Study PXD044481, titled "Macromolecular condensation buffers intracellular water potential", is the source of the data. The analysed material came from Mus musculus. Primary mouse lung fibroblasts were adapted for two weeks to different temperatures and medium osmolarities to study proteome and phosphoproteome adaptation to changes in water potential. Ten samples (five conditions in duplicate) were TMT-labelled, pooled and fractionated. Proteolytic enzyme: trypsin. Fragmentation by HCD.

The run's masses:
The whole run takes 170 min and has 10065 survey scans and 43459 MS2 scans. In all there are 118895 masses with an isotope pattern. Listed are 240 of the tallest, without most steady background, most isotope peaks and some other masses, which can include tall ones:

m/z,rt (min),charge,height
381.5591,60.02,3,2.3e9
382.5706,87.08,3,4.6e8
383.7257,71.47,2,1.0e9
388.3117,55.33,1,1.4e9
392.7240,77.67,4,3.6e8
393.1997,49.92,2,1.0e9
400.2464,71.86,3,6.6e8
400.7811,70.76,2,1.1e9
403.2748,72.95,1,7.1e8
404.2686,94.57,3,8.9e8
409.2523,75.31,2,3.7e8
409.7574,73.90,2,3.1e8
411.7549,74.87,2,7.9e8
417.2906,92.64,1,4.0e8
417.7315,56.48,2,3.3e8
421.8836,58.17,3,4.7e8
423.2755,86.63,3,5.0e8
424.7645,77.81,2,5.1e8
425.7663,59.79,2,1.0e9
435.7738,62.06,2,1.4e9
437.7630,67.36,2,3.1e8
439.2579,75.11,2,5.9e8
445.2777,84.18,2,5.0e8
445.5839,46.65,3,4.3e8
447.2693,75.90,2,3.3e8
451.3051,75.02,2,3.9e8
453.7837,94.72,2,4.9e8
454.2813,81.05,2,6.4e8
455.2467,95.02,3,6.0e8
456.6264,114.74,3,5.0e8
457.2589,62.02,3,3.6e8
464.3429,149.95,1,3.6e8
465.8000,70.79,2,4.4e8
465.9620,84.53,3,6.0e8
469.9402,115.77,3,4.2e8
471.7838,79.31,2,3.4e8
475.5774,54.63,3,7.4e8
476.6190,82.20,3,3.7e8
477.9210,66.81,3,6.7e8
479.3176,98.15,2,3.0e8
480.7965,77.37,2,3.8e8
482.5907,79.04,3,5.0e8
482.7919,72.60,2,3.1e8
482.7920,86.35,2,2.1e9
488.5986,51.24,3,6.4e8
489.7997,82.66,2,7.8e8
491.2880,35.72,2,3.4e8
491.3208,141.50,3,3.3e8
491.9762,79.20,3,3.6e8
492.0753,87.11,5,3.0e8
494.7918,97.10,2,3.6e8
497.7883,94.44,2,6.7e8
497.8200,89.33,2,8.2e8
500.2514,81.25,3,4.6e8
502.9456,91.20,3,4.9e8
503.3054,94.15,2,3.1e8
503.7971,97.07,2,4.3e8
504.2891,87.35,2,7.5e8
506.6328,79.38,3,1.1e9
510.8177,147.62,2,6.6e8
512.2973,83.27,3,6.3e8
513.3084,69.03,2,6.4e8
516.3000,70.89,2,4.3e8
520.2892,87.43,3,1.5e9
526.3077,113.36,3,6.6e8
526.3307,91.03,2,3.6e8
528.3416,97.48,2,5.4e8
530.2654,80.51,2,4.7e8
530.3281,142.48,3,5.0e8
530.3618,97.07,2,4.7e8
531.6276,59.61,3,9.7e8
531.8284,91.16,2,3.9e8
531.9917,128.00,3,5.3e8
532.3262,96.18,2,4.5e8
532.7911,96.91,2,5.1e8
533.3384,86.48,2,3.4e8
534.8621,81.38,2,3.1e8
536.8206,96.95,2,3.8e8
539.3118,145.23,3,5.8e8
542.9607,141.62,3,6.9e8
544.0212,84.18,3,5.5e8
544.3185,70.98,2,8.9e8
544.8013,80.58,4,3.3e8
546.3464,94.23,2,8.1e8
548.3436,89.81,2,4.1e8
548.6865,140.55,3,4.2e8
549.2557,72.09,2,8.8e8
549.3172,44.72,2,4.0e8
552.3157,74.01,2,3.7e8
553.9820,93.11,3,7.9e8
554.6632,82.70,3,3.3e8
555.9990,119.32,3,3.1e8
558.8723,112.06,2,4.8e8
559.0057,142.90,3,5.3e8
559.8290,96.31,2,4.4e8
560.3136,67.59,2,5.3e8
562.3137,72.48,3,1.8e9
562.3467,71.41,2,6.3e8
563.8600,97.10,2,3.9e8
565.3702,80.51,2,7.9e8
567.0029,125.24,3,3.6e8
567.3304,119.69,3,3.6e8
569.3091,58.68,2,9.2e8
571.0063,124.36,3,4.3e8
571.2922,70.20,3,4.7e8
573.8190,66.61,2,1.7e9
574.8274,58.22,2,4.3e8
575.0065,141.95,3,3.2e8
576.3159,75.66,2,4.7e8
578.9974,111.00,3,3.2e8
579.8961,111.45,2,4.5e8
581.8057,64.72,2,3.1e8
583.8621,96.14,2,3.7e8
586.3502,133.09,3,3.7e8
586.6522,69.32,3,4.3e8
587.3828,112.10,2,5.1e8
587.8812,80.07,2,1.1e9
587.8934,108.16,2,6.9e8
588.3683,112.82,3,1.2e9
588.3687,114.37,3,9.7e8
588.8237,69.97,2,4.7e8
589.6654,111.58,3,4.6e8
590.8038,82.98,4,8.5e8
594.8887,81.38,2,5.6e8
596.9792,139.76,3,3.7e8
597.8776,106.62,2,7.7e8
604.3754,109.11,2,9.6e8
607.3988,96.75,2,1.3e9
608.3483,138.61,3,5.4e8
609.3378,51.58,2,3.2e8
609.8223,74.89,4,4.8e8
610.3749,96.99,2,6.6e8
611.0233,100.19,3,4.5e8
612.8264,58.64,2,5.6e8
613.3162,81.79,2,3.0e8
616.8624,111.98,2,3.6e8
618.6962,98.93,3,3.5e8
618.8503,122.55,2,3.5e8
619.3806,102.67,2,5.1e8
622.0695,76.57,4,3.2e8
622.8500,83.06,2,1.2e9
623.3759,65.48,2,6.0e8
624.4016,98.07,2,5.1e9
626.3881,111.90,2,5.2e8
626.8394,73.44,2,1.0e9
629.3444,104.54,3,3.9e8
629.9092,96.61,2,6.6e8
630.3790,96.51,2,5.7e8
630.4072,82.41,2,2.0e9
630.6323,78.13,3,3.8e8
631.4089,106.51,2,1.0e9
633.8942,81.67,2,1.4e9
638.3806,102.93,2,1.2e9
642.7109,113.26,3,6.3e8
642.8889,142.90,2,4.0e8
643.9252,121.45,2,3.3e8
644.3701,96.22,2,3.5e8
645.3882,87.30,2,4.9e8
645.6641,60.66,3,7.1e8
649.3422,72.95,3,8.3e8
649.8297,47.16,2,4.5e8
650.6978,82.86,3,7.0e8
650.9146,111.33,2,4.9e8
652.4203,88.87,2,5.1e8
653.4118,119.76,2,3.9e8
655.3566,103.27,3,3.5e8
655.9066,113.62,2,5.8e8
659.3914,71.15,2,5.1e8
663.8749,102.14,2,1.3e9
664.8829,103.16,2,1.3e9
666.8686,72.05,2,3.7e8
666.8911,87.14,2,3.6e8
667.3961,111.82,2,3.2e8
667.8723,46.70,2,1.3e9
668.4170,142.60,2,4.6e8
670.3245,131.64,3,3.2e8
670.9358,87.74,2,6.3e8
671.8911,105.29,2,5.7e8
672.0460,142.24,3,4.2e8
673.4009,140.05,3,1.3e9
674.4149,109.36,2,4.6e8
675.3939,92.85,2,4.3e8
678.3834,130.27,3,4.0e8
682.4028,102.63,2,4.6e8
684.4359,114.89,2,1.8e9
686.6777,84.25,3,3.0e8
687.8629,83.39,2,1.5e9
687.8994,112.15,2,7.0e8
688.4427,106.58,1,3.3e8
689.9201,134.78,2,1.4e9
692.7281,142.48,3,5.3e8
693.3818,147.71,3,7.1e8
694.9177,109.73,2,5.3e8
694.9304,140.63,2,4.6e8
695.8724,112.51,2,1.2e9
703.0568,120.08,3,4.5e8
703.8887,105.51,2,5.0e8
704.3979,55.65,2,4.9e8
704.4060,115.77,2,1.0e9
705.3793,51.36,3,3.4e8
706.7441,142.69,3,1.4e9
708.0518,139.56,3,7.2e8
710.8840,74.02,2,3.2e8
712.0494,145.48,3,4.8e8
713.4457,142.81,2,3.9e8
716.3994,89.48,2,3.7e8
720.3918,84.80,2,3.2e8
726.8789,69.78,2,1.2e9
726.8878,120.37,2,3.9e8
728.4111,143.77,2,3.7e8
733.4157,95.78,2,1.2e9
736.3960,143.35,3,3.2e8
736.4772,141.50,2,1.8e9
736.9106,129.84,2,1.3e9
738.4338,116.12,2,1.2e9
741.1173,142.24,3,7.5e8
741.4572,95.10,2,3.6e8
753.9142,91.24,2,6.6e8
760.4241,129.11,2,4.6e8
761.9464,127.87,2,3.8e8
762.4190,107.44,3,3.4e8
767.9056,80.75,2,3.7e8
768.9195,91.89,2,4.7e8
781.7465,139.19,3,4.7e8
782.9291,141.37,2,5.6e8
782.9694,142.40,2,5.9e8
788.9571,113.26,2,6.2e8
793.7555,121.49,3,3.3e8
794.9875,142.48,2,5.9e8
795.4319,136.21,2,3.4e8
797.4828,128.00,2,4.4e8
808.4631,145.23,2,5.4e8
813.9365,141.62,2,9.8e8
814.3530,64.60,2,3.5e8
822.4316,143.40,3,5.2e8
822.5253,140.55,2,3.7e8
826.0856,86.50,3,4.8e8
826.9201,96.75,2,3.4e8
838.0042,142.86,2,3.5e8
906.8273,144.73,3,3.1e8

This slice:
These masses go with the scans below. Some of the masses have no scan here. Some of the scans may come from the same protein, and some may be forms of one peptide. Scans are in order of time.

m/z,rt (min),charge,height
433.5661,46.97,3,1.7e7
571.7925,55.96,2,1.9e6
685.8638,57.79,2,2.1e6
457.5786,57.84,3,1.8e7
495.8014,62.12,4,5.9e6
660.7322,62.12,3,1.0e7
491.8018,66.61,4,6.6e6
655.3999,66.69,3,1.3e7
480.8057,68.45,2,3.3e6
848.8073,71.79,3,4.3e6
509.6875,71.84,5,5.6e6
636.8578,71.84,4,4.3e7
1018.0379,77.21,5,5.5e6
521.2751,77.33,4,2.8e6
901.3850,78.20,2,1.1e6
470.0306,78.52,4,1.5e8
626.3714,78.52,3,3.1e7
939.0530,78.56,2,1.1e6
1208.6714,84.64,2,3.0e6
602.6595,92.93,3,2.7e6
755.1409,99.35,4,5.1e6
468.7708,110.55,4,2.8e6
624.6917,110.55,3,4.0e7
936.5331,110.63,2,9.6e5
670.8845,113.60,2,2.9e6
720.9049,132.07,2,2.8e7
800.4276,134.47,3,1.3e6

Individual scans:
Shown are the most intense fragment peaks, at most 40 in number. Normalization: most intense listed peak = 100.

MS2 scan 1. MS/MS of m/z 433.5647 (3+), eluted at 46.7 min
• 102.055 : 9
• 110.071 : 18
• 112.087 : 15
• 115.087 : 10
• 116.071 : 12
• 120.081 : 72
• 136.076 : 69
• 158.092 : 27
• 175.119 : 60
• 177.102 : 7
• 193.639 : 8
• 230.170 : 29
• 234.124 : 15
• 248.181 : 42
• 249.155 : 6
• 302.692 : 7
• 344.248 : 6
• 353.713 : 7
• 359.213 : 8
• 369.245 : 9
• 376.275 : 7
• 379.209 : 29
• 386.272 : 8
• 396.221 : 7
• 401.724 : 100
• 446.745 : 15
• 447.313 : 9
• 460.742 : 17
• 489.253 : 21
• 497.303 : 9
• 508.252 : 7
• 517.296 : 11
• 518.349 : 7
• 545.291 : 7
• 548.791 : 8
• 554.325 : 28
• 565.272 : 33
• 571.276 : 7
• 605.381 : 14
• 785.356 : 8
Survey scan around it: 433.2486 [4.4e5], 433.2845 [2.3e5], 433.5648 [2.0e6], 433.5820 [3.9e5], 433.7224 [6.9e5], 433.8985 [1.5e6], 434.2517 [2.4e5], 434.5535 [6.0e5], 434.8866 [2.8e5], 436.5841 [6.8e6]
Fragment ions: 175.119 = y1, 379.209 = y3, 508.252 = y4, 565.272 = y5, 785.356 = y7, 386.272 = b1, 193.639 = b1++, 396.221 = b5++, 460.742 = b6++, 489.253 = b7++, 158.092 = y1-NH3, 497.303 = b2-NH3, 249.155 = b2-NH3++, 554.325 = b3-NH3, 102.055 = E immonium, 112.087 = R-NH3 immonium, 120.081 = F immonium, 136.076 = Y immonium, 230.170 = intact tag
Leading candidate: [+229.1629]-RQGYGEGFR, confident
Protein: Small COPII coat GTPase SAR1A (Sar1a, P36536) (or a close relative)

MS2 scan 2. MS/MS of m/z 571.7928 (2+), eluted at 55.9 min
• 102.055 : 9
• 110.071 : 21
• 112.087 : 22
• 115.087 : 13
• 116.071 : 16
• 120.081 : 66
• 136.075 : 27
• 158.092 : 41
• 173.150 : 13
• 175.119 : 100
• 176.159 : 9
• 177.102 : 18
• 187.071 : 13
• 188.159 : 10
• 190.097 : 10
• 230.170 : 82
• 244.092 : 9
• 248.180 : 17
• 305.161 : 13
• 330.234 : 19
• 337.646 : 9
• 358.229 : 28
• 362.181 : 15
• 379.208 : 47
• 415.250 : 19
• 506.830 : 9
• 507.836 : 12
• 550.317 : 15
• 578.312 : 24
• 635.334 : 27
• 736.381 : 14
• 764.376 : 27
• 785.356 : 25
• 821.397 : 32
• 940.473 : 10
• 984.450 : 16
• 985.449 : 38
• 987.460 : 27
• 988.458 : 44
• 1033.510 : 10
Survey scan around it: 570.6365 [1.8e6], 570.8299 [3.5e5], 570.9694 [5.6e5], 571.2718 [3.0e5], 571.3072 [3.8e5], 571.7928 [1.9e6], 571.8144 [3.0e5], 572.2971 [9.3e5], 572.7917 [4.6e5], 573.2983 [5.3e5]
Against scan 1, the neutral mass is about 156.10 Da lighter. Shared peaks include that scan's y1, y3 and y7.
Fragment ions: 175.119 = y1, 379.208 = y3, 785.356 = y7, 358.229 = b1, 415.250 = b2, 578.312 = b3, 635.334 = b4, 764.376 = b5, 821.397 = b6, 158.092 = y1-NH3, 305.161 = y2-NH3, 362.181 = y3-NH3, 330.234 = a1, 550.317 = a3, 736.381 = a5, 187.071 = int GE, 244.092 = int GEG, 102.055 = E immonium, 112.087 = R-NH3 immonium, 120.081 = F immonium, 136.075 = Y immonium, 230.170 = intact tag
Leading candidate: [+229.1629]-QGYGEGFR, confident
Protein: Small COPII coat GTPase SAR1A (Sar1a, P36536) (or a close relative)

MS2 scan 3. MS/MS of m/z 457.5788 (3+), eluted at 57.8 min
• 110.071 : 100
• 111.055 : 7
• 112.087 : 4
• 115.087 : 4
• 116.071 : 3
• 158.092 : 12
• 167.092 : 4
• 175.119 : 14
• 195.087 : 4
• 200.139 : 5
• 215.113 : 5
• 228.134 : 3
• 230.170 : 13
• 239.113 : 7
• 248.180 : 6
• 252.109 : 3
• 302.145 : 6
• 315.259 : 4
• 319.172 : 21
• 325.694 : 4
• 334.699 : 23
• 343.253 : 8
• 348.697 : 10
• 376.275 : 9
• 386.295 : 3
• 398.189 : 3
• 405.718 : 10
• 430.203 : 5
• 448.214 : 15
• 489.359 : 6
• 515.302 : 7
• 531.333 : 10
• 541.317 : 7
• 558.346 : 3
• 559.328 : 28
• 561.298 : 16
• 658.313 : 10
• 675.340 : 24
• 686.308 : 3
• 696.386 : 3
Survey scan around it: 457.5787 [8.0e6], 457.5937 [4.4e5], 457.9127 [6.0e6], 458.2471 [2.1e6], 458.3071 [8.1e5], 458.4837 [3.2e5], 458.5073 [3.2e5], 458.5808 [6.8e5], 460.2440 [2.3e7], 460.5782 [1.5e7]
Fragment ions: 175.119 = y1, 319.172 = y3, 448.214 = y4, 561.298 = y5, 675.340 = y6, 343.253 = b1, 559.328 = b3, 696.386 = b4, 348.697 = b4++, 405.718 = b5++, 158.092 = y1-NH3, 215.113 = y2-NH3, 302.145 = y3-NH3, 430.203 = y4-H2O, 658.313 = y6-NH3, 398.189 = y7-NH3++, 541.317 = b3-H2O, 315.259 = a1, 531.333 = a3, 200.139 = int NL-CO, 228.134 = int NL, 239.113 = int TH, 252.109 = int HN, 110.071 = H immonium, 112.087 = R-NH3 immonium, 230.170 = intact tag
Leading candidate: [+229.1629]-LDTHNLESGR, confident
Protein: Semaphorin-3D (Sema3d, Q8BH34)

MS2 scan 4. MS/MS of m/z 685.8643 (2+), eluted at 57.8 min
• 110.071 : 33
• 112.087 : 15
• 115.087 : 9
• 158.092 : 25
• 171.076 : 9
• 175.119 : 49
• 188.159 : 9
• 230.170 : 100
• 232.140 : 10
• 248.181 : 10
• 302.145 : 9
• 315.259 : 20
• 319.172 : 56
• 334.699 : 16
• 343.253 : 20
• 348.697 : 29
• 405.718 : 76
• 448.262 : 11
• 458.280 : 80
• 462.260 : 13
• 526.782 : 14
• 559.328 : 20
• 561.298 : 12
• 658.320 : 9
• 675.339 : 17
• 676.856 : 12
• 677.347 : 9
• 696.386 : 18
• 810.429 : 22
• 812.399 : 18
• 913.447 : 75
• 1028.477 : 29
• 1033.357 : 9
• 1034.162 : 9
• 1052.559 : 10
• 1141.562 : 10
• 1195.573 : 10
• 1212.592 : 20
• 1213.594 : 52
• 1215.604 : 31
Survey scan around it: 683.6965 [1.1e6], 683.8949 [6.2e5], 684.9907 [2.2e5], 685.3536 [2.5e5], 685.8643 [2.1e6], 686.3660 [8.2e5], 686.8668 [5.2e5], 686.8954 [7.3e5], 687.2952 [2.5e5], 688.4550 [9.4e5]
The same neutral mass as scan 3, in a different charge state and at about the same time. Shared peaks include scan 3's b1, b3, b4, b5++, y1, y3, y5 and y6.
Fragment ions: 175.119 = y1, 232.140 = y2, 319.172 = y3, 561.298 = y5, 675.339 = y6, 812.399 = y7, 913.447 = y8, 1028.477 = y9, 343.253 = b1, 458.280 = b2, 559.328 = b3, 696.386 = b4, 810.429 = b5, 405.718 = b5++, 462.260 = b6++, 1052.559 = b7, 526.782 = b7++, 158.092 = y1-NH3, 302.145 = y3-NH3, 658.320 = y6-NH3, 315.259 = a1, 676.856 = precursor-H2O++, 677.347 = precursor-NH3++, 110.071 = H immonium, 112.087 = R-NH3 immonium, 230.170 = intact tag
Leading candidate: [+229.1629]-LDTHNLESGR, confident
Protein: Semaphorin-3D (Sema3d, Q8BH34)

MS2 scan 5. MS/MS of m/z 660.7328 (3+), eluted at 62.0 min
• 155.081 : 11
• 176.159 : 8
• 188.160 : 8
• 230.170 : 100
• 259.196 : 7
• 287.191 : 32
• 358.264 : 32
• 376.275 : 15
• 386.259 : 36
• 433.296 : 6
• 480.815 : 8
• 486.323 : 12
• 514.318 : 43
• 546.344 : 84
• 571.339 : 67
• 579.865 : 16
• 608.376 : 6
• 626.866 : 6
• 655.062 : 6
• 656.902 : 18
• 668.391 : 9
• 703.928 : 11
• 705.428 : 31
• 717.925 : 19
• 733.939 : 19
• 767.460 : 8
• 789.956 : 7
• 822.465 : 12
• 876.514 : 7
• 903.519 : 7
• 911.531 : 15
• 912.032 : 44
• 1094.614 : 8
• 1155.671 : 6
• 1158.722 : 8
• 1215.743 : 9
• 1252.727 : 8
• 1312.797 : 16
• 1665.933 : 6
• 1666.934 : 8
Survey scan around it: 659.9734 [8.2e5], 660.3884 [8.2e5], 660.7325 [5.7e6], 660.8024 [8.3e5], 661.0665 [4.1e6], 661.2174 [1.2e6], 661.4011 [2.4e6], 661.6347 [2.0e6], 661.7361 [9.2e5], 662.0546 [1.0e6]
Fragment ions: 376.275 = y1, 433.296 = y2, 546.344 = y3, 480.815 = y5++, 1158.722 = y7, 579.865 = y7++, 1215.743 = y8, 608.376 = y8++, 1312.797 = y9, 656.902 = y9++, 705.428 = y10++, 733.939 = y11++, 287.191 = b1, 386.259 = b2, 514.318 = b3, 571.339 = b4, 668.391 = b5, 822.465 = b7, 717.925 = b11++, 259.196 = a1, 358.264 = a2, 486.323 = a3, 655.062 = precursor-NH3+++, 155.081 = int GP, 767.460 = int PGPTGK[+229.1629], 230.170 = intact tag
Leading candidate: [+229.1629]-GVQGPPGPTGK[+229.1629]P[+15.9949]GK[+229.1629], probable
Protein: Collagen alpha-1(XI) chain (Col11a1, Q61245)

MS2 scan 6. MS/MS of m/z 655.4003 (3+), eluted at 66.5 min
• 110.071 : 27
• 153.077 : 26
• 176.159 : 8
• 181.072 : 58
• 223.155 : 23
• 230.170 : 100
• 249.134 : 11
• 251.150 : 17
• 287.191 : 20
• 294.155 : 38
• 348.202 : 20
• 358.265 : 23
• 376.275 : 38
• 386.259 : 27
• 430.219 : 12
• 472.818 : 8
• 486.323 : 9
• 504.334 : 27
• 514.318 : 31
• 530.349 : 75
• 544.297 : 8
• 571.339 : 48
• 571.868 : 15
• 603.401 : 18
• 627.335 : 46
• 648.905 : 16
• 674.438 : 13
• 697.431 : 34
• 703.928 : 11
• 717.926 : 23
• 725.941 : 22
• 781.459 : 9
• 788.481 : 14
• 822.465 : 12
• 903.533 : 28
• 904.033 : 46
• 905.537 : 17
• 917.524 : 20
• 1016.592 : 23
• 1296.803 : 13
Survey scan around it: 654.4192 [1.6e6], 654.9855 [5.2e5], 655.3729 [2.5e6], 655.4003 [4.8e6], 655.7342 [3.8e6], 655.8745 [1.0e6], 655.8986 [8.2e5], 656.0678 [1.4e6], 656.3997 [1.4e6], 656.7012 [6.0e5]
Against scan 5, the neutral mass is about 16.00 Da lighter. Shared peaks include scan 5's b1, b2, b3, b4, b7, b11++ and y1. Shifted by that mass, divided by the ion's charge: that scan's y3 to 530.349, y5++ to 472.818, y7++ to 571.868, y9 to 1296.803, y9++ to 648.905.
Fragment ions: 376.275 = y1, 530.349 = y3, 472.818 = y5++, 571.868 = y7++, 1296.803 = y9, 648.905 = y9++, 697.431 = y10++, 725.941 = y11++, 287.191 = b1, 386.259 = b2, 514.318 = b3, 571.339 = b4, 822.465 = b7, 717.926 = b11++, 781.459 = y12-NH3++, 358.265 = a2, 486.323 = a3, 230.170 = intact tag
Leading candidate: [+229.1629]-GVQGPPGPTGK[+229.1629]PGK[+229.1629], confident
Protein: Collagen alpha-1(XI) chain (Col11a1, Q61245)

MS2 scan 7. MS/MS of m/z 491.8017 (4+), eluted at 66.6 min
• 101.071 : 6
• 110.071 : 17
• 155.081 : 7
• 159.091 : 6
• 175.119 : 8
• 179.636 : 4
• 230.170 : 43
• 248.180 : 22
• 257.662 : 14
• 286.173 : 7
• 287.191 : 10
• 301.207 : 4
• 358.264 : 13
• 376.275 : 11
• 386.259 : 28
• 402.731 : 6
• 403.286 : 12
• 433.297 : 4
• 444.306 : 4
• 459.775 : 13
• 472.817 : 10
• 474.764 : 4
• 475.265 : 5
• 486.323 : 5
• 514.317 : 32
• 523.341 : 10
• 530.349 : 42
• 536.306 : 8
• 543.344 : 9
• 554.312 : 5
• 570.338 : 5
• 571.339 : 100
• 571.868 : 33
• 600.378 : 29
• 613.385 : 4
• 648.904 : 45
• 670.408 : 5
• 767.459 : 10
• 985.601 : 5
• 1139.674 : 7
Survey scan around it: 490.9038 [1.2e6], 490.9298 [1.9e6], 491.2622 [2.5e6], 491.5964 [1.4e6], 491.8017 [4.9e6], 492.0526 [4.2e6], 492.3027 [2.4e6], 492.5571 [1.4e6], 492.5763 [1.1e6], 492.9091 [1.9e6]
Same neutral mass as scan 6, in a different charge state and at about the same time. The peaks in common include that scan's b2, b3, b4, y1, y3, y5++, y7++ and y9++.
Fragment ions: 376.275 = y1, 433.297 = y2, 530.349 = y3, 444.306 = y4++, 472.817 = y5++, 523.341 = y6++, 571.868 = y7++, 600.378 = y8++, 648.904 = y9++, 287.191 = b1, 386.259 = b2, 514.317 = b3, 571.339 = b4, 554.312 = b4-NH3, 358.264 = a2, 486.323 = a3, 543.344 = a4, 155.081 = int GP, 613.385 = int PTGK[+229.1629], 767.459 = int PGPTGK[+229.1629], 101.071 = Q immonium, 230.170 = intact tag
Leading candidate: [+229.1629]-GVQGPPGPTGK[+229.1629]PGK[+229.1629], confident
Protein: Collagen alpha-1(XI) chain (Col11a1, Q61245)

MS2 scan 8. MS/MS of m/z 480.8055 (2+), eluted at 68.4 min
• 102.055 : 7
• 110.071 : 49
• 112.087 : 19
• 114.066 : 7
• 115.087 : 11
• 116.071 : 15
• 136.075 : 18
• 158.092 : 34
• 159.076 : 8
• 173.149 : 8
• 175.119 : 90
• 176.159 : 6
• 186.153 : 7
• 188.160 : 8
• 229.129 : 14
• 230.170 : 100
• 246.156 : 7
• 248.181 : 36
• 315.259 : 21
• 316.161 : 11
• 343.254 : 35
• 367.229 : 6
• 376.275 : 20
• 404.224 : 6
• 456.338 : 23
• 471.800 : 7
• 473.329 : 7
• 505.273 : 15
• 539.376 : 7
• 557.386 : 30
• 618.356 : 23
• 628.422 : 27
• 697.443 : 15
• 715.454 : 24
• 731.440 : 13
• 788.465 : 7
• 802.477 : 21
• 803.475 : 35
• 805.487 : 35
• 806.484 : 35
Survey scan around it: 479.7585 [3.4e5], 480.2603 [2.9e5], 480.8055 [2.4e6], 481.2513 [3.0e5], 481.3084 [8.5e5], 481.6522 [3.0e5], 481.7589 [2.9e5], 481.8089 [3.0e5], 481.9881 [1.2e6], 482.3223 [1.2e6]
Fragment ions: 175.119 = y1, 246.156 = y2, 404.224 = y4, 505.273 = y5, 618.356 = y6, 343.254 = b1, 456.338 = b2, 557.386 = b3, 628.422 = b4, 715.454 = b5, 158.092 = y1-NH3, 229.129 = y2-NH3, 316.161 = y3-NH3, 539.376 = b3-H2O, 697.443 = b5-H2O, 315.259 = a1, 471.800 = precursor-H2O++, 159.076 = int AS, 112.087 = R-NH3 immonium, 230.170 = intact tag
Leading candidate: [+229.1629]-LLTASAR, confident
Protein: Collagen alpha-1(XI) chain (Col11a1, Q61245) (or a close relative)

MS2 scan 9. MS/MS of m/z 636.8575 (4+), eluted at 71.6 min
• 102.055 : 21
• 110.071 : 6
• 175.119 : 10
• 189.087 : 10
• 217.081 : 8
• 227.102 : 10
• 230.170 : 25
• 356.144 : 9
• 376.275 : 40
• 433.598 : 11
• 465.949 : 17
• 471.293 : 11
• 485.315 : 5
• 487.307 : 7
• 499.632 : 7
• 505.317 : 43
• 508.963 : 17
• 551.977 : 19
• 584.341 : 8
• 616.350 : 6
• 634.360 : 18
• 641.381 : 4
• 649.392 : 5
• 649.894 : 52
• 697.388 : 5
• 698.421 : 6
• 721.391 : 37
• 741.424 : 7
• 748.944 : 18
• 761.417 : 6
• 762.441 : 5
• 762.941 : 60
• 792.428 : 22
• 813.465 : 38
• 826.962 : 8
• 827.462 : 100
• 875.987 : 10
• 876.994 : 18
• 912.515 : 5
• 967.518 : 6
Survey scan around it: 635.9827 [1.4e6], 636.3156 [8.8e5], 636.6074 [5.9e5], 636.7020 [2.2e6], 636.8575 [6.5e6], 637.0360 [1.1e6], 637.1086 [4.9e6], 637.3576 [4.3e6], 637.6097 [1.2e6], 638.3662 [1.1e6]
Fragment ions: 376.275 = y1, 505.317 = y2, 634.360 = y3, 721.391 = y4, 792.428 = y5, 485.315 = b4++, 649.894 = b7++, 433.598 = b7+++, 698.421 = b8++, 465.949 = b8+++, 762.941 = b9++, 508.963 = b9+++, 827.462 = b10++, 551.977 = b10+++, 876.994 = b11++, 912.515 = b12++, 487.307 = y2-H2O, 616.350 = y3-H2O, 641.381 = b7-NH3++, 189.087 = int SE-CO, 217.081 = int SE, 227.102 = int PE, 356.144 = int EPE, 102.055 = E immonium, 230.170 = intact tag
Leading candidate: [+229.1629]-K[+229.1629]RPEVTEPEEVASEEK[+229.1629], confident
Protein: Monocarboxylate transporter 4 (Slc16a3, P57787)

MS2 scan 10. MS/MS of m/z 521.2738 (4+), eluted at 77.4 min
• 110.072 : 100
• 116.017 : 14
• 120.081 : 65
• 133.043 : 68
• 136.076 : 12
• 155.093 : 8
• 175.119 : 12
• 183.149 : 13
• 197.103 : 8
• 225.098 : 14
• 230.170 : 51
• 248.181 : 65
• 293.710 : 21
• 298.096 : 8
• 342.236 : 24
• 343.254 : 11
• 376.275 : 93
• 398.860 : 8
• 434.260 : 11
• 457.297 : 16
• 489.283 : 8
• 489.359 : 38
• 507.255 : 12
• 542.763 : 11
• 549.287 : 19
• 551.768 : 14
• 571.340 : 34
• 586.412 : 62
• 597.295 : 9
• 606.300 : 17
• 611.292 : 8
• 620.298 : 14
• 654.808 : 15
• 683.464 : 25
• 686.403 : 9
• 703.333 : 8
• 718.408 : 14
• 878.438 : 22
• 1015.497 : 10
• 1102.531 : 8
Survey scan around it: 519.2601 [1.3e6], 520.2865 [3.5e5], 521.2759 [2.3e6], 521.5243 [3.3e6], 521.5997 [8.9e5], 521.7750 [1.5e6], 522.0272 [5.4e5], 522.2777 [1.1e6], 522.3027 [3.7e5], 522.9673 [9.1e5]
Fragment ions: 376.275 = y1, 489.359 = y2, 586.412 = y3, 293.710 = y3++, 683.464 = y4, 342.236 = y4++, 343.254 = b1, 457.297 = b2, 571.340 = b3, 718.408 = b4, 878.438 = b5, 1015.497 = b6, 1102.531 = b7, 551.768 = b7++, 620.298 = b8++, 542.763 = b7-H2O++, 611.292 = b8-H2O++, 197.103 = int HS-CO, 225.098 = int HS, 298.096 = int C[+57.0215]H, 110.072 = H immonium, 120.081 = F immonium, 133.043 = C(cam) immonium, 230.170 = intact tag
Leading candidate: [+229.1629]-INNFC[+57.0215]HSHC[+57.0215]PPIK[+229.1629], confident
Protein: Ubiquitin-like modifier-activating enzyme 6 (Uba6, Q8C7R4)

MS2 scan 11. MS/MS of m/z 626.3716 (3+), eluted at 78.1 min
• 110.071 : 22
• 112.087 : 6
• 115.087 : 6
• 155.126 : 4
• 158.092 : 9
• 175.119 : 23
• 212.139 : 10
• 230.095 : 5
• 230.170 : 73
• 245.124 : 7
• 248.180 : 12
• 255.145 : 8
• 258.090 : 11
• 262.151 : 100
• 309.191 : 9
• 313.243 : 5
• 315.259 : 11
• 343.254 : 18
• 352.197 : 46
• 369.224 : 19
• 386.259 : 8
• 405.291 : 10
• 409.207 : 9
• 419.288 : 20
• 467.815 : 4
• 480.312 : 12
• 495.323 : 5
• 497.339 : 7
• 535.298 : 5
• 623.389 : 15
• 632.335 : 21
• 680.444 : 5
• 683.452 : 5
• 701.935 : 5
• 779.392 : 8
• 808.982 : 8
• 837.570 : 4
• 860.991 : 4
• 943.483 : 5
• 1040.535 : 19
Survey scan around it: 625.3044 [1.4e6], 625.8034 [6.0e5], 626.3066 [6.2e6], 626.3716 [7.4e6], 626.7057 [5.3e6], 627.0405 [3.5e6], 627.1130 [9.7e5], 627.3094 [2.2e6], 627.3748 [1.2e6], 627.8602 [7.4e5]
Fragment ions: 175.119 = y1, 262.151 = y2, 632.335 = y6, 943.483 = y9, 1040.535 = y10, 343.254 = b1, 480.312 = b2, 837.570 = b3, 419.288 = b3++, 467.815 = b4++, 623.389 = b7++, 158.092 = y1-NH3, 245.124 = y2-NH3, 315.259 = a1, 409.207 = int PPVD, 495.323 = int HK[+229.1629], 110.071 = H immonium, 112.087 = R-NH3 immonium, 230.170 = intact tag
Leading candidate: [+229.1629]-LHK[+229.1629]PPVDVGVDSR, confident
Protein: Monocarboxylate transporter 4 (Slc16a3, P57787)

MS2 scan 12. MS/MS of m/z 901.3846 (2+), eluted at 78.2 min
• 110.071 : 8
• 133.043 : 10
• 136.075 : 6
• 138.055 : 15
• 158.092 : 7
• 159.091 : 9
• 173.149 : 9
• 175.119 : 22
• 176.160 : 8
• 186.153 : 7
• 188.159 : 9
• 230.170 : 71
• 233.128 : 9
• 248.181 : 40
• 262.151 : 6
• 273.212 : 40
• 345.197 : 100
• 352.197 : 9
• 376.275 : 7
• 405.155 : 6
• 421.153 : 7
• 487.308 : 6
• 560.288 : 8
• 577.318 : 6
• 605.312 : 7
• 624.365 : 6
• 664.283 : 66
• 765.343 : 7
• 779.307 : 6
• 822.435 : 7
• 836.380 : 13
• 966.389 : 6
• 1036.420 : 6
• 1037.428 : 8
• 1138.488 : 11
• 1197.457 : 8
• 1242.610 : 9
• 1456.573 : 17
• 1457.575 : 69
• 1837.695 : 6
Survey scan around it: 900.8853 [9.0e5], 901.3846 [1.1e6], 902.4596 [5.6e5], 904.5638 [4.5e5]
Fragment ions: 175.119 = y1, 262.151 = y2, 664.283 = y6, 779.307 = y7, 1036.420 = y9, 1456.573 = y12, 345.197 = b1, 605.312 = b3, 765.343 = b4, 836.380 = b5, 158.092 = y1-NH3, 405.155 = y3-NH3, 577.318 = a3, 421.153 = int PYC[+57.0215], 133.043 = C(cam) immonium, 136.075 = Y immonium, 159.091 = W immonium, 230.170 = intact tag, 1037.428 = y9 13C, 1457.575 = y12 13C
Leading candidate: [+229.1629]-DPYC[+57.0215]AWDGNAC[+57.0215]SR as its M+1 isotope, confident
Protein: Semaphorin-3D (Sema3d, Q8BH34)

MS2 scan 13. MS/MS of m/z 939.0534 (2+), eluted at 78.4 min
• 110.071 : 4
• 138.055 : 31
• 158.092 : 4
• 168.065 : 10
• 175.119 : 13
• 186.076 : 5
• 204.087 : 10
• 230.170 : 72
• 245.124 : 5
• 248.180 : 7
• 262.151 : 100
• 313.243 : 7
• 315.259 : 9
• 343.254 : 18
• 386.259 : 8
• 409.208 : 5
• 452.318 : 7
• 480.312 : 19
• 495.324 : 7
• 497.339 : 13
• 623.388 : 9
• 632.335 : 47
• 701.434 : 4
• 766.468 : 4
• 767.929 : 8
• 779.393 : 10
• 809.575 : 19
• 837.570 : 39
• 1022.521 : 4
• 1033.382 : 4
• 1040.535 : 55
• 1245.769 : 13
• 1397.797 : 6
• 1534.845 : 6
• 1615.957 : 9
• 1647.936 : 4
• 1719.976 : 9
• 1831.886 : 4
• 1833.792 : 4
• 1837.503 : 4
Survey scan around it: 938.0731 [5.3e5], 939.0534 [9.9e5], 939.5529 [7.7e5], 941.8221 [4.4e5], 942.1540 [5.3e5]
Same neutral mass as scan 11, in a different charge state and at about the same time. Shared peaks include scan 11's b1, b2, b3, b7++, y1, y2, y6 and y10.
Fragment ions: 175.119 = y1, 262.151 = y2, 632.335 = y6, 1040.535 = y10, 1397.797 = y11, 1534.845 = y12, 767.929 = y12++, 343.254 = b1, 480.312 = b2, 837.570 = b3, 1245.769 = b7, 623.388 = b7++, 701.434 = b9++, 1615.957 = b11, 158.092 = y1-NH3, 245.124 = y2-NH3, 1022.521 = y10-H2O, 315.259 = a1, 452.318 = a2, 809.575 = a3, 409.208 = int PPVD, 495.324 = int HK[+229.1629], 110.071 = H immonium, 230.170 = intact tag
Leading candidate: [+229.1629]-LHK[+229.1629]PPVDVGVDSR, confident
Protein: Monocarboxylate transporter 4 (Slc16a3, P57787)

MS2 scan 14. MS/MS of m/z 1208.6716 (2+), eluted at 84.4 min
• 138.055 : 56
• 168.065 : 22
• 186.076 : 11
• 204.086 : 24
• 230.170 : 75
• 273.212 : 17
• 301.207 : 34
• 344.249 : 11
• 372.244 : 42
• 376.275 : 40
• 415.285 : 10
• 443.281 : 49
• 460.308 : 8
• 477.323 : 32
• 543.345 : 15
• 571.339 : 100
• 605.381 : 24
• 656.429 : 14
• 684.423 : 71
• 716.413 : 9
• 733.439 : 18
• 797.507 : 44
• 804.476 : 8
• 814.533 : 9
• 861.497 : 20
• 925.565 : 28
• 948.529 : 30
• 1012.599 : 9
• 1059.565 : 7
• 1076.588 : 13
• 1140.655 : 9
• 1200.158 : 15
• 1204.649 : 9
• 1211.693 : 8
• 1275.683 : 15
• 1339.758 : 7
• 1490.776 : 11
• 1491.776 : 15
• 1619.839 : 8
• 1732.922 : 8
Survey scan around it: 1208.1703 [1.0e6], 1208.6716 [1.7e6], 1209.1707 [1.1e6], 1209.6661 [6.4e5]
Fragment ions: -
Leading candidate: not identified

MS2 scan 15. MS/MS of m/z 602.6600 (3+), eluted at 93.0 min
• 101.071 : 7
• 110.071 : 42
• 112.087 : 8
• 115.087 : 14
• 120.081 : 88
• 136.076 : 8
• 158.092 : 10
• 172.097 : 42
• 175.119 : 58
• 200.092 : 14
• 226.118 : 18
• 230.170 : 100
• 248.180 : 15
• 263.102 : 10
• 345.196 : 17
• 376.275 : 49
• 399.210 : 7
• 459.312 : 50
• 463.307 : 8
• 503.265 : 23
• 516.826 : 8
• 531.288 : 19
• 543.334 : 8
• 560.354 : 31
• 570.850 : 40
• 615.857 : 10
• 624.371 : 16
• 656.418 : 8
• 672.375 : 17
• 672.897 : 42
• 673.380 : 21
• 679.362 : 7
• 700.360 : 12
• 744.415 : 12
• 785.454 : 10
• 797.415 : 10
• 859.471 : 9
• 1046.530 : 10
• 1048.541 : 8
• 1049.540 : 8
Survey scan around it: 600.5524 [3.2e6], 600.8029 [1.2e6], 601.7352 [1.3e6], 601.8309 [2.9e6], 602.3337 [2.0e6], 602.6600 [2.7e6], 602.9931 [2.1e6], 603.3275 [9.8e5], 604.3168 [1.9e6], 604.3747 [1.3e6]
Fragment ions: 175.119 = y1, 700.360 = y6, 797.415 = y7, 399.210 = y7++, 543.334 = b3, 656.418 = b4, 785.454 = b5, 158.092 = y1-NH3, 110.071 = H immonium, 112.087 = R-NH3 immonium, 230.170 = intact tag
Leading candidate: [+229.1629]-LEALESHPPGELER, probable
Protein: Ral guanine nucleotide dissociation stimulator-like 2 (Rgl2, Q61193)

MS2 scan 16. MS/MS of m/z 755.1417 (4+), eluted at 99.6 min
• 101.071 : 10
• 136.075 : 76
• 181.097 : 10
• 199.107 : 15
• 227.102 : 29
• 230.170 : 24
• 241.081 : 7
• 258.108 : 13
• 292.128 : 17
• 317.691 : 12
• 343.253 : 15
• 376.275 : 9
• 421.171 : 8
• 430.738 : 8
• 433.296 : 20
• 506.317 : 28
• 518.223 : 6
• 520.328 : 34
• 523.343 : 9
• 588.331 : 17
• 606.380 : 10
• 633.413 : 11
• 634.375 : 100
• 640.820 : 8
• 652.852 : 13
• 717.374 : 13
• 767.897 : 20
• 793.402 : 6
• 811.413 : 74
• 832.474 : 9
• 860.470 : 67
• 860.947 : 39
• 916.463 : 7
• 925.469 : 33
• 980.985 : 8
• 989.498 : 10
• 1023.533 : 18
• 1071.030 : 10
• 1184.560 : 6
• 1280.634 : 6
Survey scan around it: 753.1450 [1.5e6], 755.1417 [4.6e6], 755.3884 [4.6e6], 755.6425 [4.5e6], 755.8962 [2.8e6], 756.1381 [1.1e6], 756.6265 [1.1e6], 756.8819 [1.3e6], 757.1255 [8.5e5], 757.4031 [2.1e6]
Fragment ions: -
Leading candidate: no confident match

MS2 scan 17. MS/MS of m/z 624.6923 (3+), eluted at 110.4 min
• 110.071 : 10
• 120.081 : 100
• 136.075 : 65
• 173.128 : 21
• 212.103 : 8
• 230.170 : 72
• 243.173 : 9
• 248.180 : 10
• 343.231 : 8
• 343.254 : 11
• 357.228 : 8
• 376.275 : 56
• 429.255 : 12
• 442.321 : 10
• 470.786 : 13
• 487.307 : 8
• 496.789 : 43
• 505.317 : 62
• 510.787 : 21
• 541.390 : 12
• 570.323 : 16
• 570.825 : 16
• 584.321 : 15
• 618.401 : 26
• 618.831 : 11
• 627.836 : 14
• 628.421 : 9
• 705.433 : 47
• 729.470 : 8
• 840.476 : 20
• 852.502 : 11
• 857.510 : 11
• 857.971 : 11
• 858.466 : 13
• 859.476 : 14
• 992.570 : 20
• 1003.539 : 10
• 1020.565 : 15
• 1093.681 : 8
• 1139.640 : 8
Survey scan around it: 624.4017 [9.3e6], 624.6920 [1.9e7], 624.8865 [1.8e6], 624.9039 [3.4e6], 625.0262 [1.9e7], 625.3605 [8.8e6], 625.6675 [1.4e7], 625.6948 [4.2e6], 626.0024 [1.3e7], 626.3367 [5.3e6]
Fragment ions: 376.275 = y1, 505.317 = y2, 618.401 = y3, 705.433 = y4, 852.502 = y5, 243.173 = b2++, 357.228 = b4++, 857.510 = b6, 429.255 = b6++, 1020.565 = b7, 510.787 = b7++, 584.321 = b8++, 627.836 = b9++, 487.307 = y2-H2O, 840.476 = b6-NH3, 1003.539 = b7-NH3, 618.831 = b9-H2O++, 992.570 = a7, 120.081 = F immonium, 136.075 = Y immonium, 230.170 = intact tag
Leading candidate: [+229.1629]-VRVESGYFSLEK[+229.1629], confident
Protein: Myosin phosphatase Rho-interacting protein (Mprip, P97434)

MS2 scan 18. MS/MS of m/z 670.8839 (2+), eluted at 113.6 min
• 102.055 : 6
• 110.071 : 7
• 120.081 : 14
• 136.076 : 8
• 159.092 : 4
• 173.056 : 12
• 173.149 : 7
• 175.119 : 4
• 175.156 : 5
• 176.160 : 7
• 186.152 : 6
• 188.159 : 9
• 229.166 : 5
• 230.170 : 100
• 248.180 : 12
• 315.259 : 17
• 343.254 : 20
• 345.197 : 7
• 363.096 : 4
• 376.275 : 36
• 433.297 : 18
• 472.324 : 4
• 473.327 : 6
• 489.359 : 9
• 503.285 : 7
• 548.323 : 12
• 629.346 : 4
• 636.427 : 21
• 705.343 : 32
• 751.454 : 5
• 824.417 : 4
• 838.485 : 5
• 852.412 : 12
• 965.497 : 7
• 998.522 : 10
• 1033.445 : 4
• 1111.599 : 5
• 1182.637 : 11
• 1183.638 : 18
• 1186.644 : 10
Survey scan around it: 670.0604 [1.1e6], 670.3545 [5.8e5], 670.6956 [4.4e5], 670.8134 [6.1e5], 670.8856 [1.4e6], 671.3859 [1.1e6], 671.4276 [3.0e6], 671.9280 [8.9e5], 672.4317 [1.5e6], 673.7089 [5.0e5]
Fragment ions: 376.275 = y1, 489.359 = y2, 636.427 = y3, 751.454 = y4, 838.485 = y5, 998.522 = y6, 343.254 = b1, 503.285 = b2, 705.343 = b4, 852.412 = b5, 965.497 = b6, 315.259 = a1, 824.417 = a5, 363.096 = int C[+57.0215]SD, 120.081 = F immonium, 230.170 = intact tag
Leading candidate: [+229.1629]-LC[+57.0215]SDFLK[+229.1629], confident
Protein: Uncharacterized protein KIAA0513 (Kiaa0513, Q8R0A7)

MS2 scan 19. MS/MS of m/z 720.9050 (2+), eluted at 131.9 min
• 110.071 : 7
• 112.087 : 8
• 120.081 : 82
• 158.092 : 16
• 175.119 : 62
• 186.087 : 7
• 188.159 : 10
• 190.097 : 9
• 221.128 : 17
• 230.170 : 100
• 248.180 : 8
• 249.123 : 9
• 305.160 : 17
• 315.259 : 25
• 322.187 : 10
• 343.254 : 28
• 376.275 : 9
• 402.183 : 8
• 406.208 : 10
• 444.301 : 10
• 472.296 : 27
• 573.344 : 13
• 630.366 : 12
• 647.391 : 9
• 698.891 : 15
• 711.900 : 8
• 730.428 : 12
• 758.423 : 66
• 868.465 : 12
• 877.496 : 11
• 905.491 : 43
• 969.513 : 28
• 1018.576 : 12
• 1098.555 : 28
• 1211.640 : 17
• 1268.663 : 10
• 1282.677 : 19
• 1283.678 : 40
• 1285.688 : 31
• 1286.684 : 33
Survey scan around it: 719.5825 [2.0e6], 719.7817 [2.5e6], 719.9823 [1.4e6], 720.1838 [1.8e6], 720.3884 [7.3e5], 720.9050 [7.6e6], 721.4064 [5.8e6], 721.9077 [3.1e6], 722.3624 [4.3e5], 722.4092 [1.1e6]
Fragment ions: 175.119 = y1, 322.187 = y2, 868.465 = y7, 969.513 = y8, 1098.555 = y9, 343.254 = b1, 472.296 = b2, 573.344 = b3, 630.366 = b4, 758.423 = b5, 905.491 = b6, 1018.576 = b7, 158.092 = y1-NH3, 305.160 = y2-NH3, 406.208 = y3-NH3, 315.259 = a1, 444.301 = a2, 730.428 = a5, 877.496 = a6, 711.900 = precursor-H2O++, 186.087 = int GQ, 221.128 = int TF-CO, 249.123 = int TF, 112.087 = R-NH3 immonium, 120.081 = F immonium, 230.170 = intact tag
Leading candidate: [+229.1629]-LETGQFLTFR, confident
Protein: Ubiquitin-like modifier-activating enzyme 6 (Uba6, Q8C7R4)

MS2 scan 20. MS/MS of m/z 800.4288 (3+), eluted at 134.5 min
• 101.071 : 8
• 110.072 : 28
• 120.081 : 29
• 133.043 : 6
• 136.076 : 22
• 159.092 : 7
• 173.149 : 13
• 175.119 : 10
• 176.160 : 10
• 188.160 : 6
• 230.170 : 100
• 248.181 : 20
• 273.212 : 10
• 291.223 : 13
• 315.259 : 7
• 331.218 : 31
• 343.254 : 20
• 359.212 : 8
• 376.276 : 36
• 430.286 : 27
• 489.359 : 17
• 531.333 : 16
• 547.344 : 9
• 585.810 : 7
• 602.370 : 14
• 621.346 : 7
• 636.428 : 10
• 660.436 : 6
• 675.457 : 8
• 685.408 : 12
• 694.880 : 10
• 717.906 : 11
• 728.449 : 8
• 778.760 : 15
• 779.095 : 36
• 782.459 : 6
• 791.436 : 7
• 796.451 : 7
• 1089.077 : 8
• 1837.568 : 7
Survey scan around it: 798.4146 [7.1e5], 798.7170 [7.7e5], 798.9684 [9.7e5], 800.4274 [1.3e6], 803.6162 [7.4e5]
Fragment ions: 376.276 = y1, 489.359 = y2, 675.457 = y4, 359.212 = b1, 585.810 = b8++, 796.451 = b5-NH3, 331.218 = a1, 778.760 = precursor-CH4SO+++, 120.081 = F immonium, 133.043 = C(cam) immonium, 230.170 = intact tag, 779.095 = precursor-CH4SO+++ 13C
Leading candidate: [+229.1629]-ELNARPMEVFM[+15.9949]C[+57.0215]SVLK[+229.1629] as its M+1 isotope, probable
Protein: Small COPII coat GTPase SAR1A (Sar1a, P36536)

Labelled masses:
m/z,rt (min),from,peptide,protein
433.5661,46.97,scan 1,[+229.1629]-RQGYGEGFR,Sar1a (or a close relative)
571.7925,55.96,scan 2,[+229.1629]-QGYGEGFR,Sar1a (or a close relative)
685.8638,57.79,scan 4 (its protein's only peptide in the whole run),[+229.1629]-LDTHNLESGR,Sema3d (rests on one peptide)
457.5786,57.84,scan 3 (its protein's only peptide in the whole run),[+229.1629]-LDTHNLESGR,Sema3d (rests on one peptide)
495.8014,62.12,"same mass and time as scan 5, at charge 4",[+229.1629]-GVQGPPGPTGK[+229.1629]P[+15.9949]GK[+229.1629],Col11a1
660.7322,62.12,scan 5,[+229.1629]-GVQGPPGPTGK[+229.1629]P[+15.9949]GK[+229.1629],Col11a1
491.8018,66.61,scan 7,[+229.1629]-GVQGPPGPTGK[+229.1629]PGK[+229.1629],Col11a1
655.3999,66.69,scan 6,[+229.1629]-GVQGPPGPTGK[+229.1629]PGK[+229.1629],Col11a1
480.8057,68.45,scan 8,[+229.1629]-LLTASAR,Col11a1 (or a close relative)
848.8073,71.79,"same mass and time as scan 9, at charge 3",[+229.1629]-K[+229.1629]RPEVTEPEEVASEEK[+229.1629],Slc16a3
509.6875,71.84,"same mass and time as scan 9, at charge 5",[+229.1629]-K[+229.1629]RPEVTEPEEVASEEK[+229.1629],Slc16a3
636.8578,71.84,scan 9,[+229.1629]-K[+229.1629]RPEVTEPEEVASEEK[+229.1629],Slc16a3
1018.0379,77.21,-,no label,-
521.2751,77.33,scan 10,[+229.1629]-INNFC[+57.0215]HSHC[+57.0215]PPIK[+229.1629],Uba6
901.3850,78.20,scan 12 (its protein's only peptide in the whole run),[+229.1629]-DPYC[+57.0215]AWDGNAC[+57.0215]SR as its M+1 isotope,Sema3d (rests on one peptide)
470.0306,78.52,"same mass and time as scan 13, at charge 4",[+229.1629]-LHK[+229.1629]PPVDVGVDSR,Slc16a3
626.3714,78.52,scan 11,[+229.1629]-LHK[+229.1629]PPVDVGVDSR,Slc16a3
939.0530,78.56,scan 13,[+229.1629]-LHK[+229.1629]PPVDVGVDSR,Slc16a3
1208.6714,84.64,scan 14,no label,-
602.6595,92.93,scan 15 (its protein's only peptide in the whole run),[+229.1629]-LEALESHPPGELER,Rgl2 (rests on one peptide)
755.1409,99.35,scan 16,no label,-
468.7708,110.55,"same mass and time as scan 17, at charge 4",[+229.1629]-VRVESGYFSLEK[+229.1629],Mprip
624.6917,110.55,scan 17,[+229.1629]-VRVESGYFSLEK[+229.1629],Mprip
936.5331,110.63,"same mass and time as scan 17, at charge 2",[+229.1629]-VRVESGYFSLEK[+229.1629],Mprip
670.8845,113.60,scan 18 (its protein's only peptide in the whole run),[+229.1629]-LC[+57.0215]SDFLK[+229.1629],Kiaa0513 (rests on one peptide)
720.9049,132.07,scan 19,[+229.1629]-LETGQFLTFR,Uba6
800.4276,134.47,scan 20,[+229.1629]-ELNARPMEVFM[+15.9949]C[+57.0215]SVLK[+229.1629] as its M+1 isotope,Sar1a

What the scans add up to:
- Scans 1, 2 and 20: 3 peptides of Small COPII coat GTPase SAR1A (Sar1a, P36536). These scans cover residues 167-191 of its 198 residues. 2 of the peptides could also come from a close relative.
- Scans 3, 4 and 12: 2 peptides of Semaphorin-3D (Sema3d, Q8BH34). These scans cover residues 171-180 and 549-561 of its 777 residues.
- Scans 5, 6, 7 and 8: 2 peptides of Collagen alpha-1(XI) chain (Col11a1, Q61245). These scans cover residues 563-576 and 1699-1705 of its 1804 residues. 1 of the peptides could also come from a close relative.
- Scans 9, 11 and 13: 2 peptides of Monocarboxylate transporter 4 (Slc16a3, P57787). These scans cover residues 418-446 of its 470 residues.
- Scans 10 and 19: 2 peptides of Ubiquitin-like modifier-activating enzyme 6 (Uba6, Q8C7R4). These scans cover residues 170-182 and 239-248 of its 1053 residues.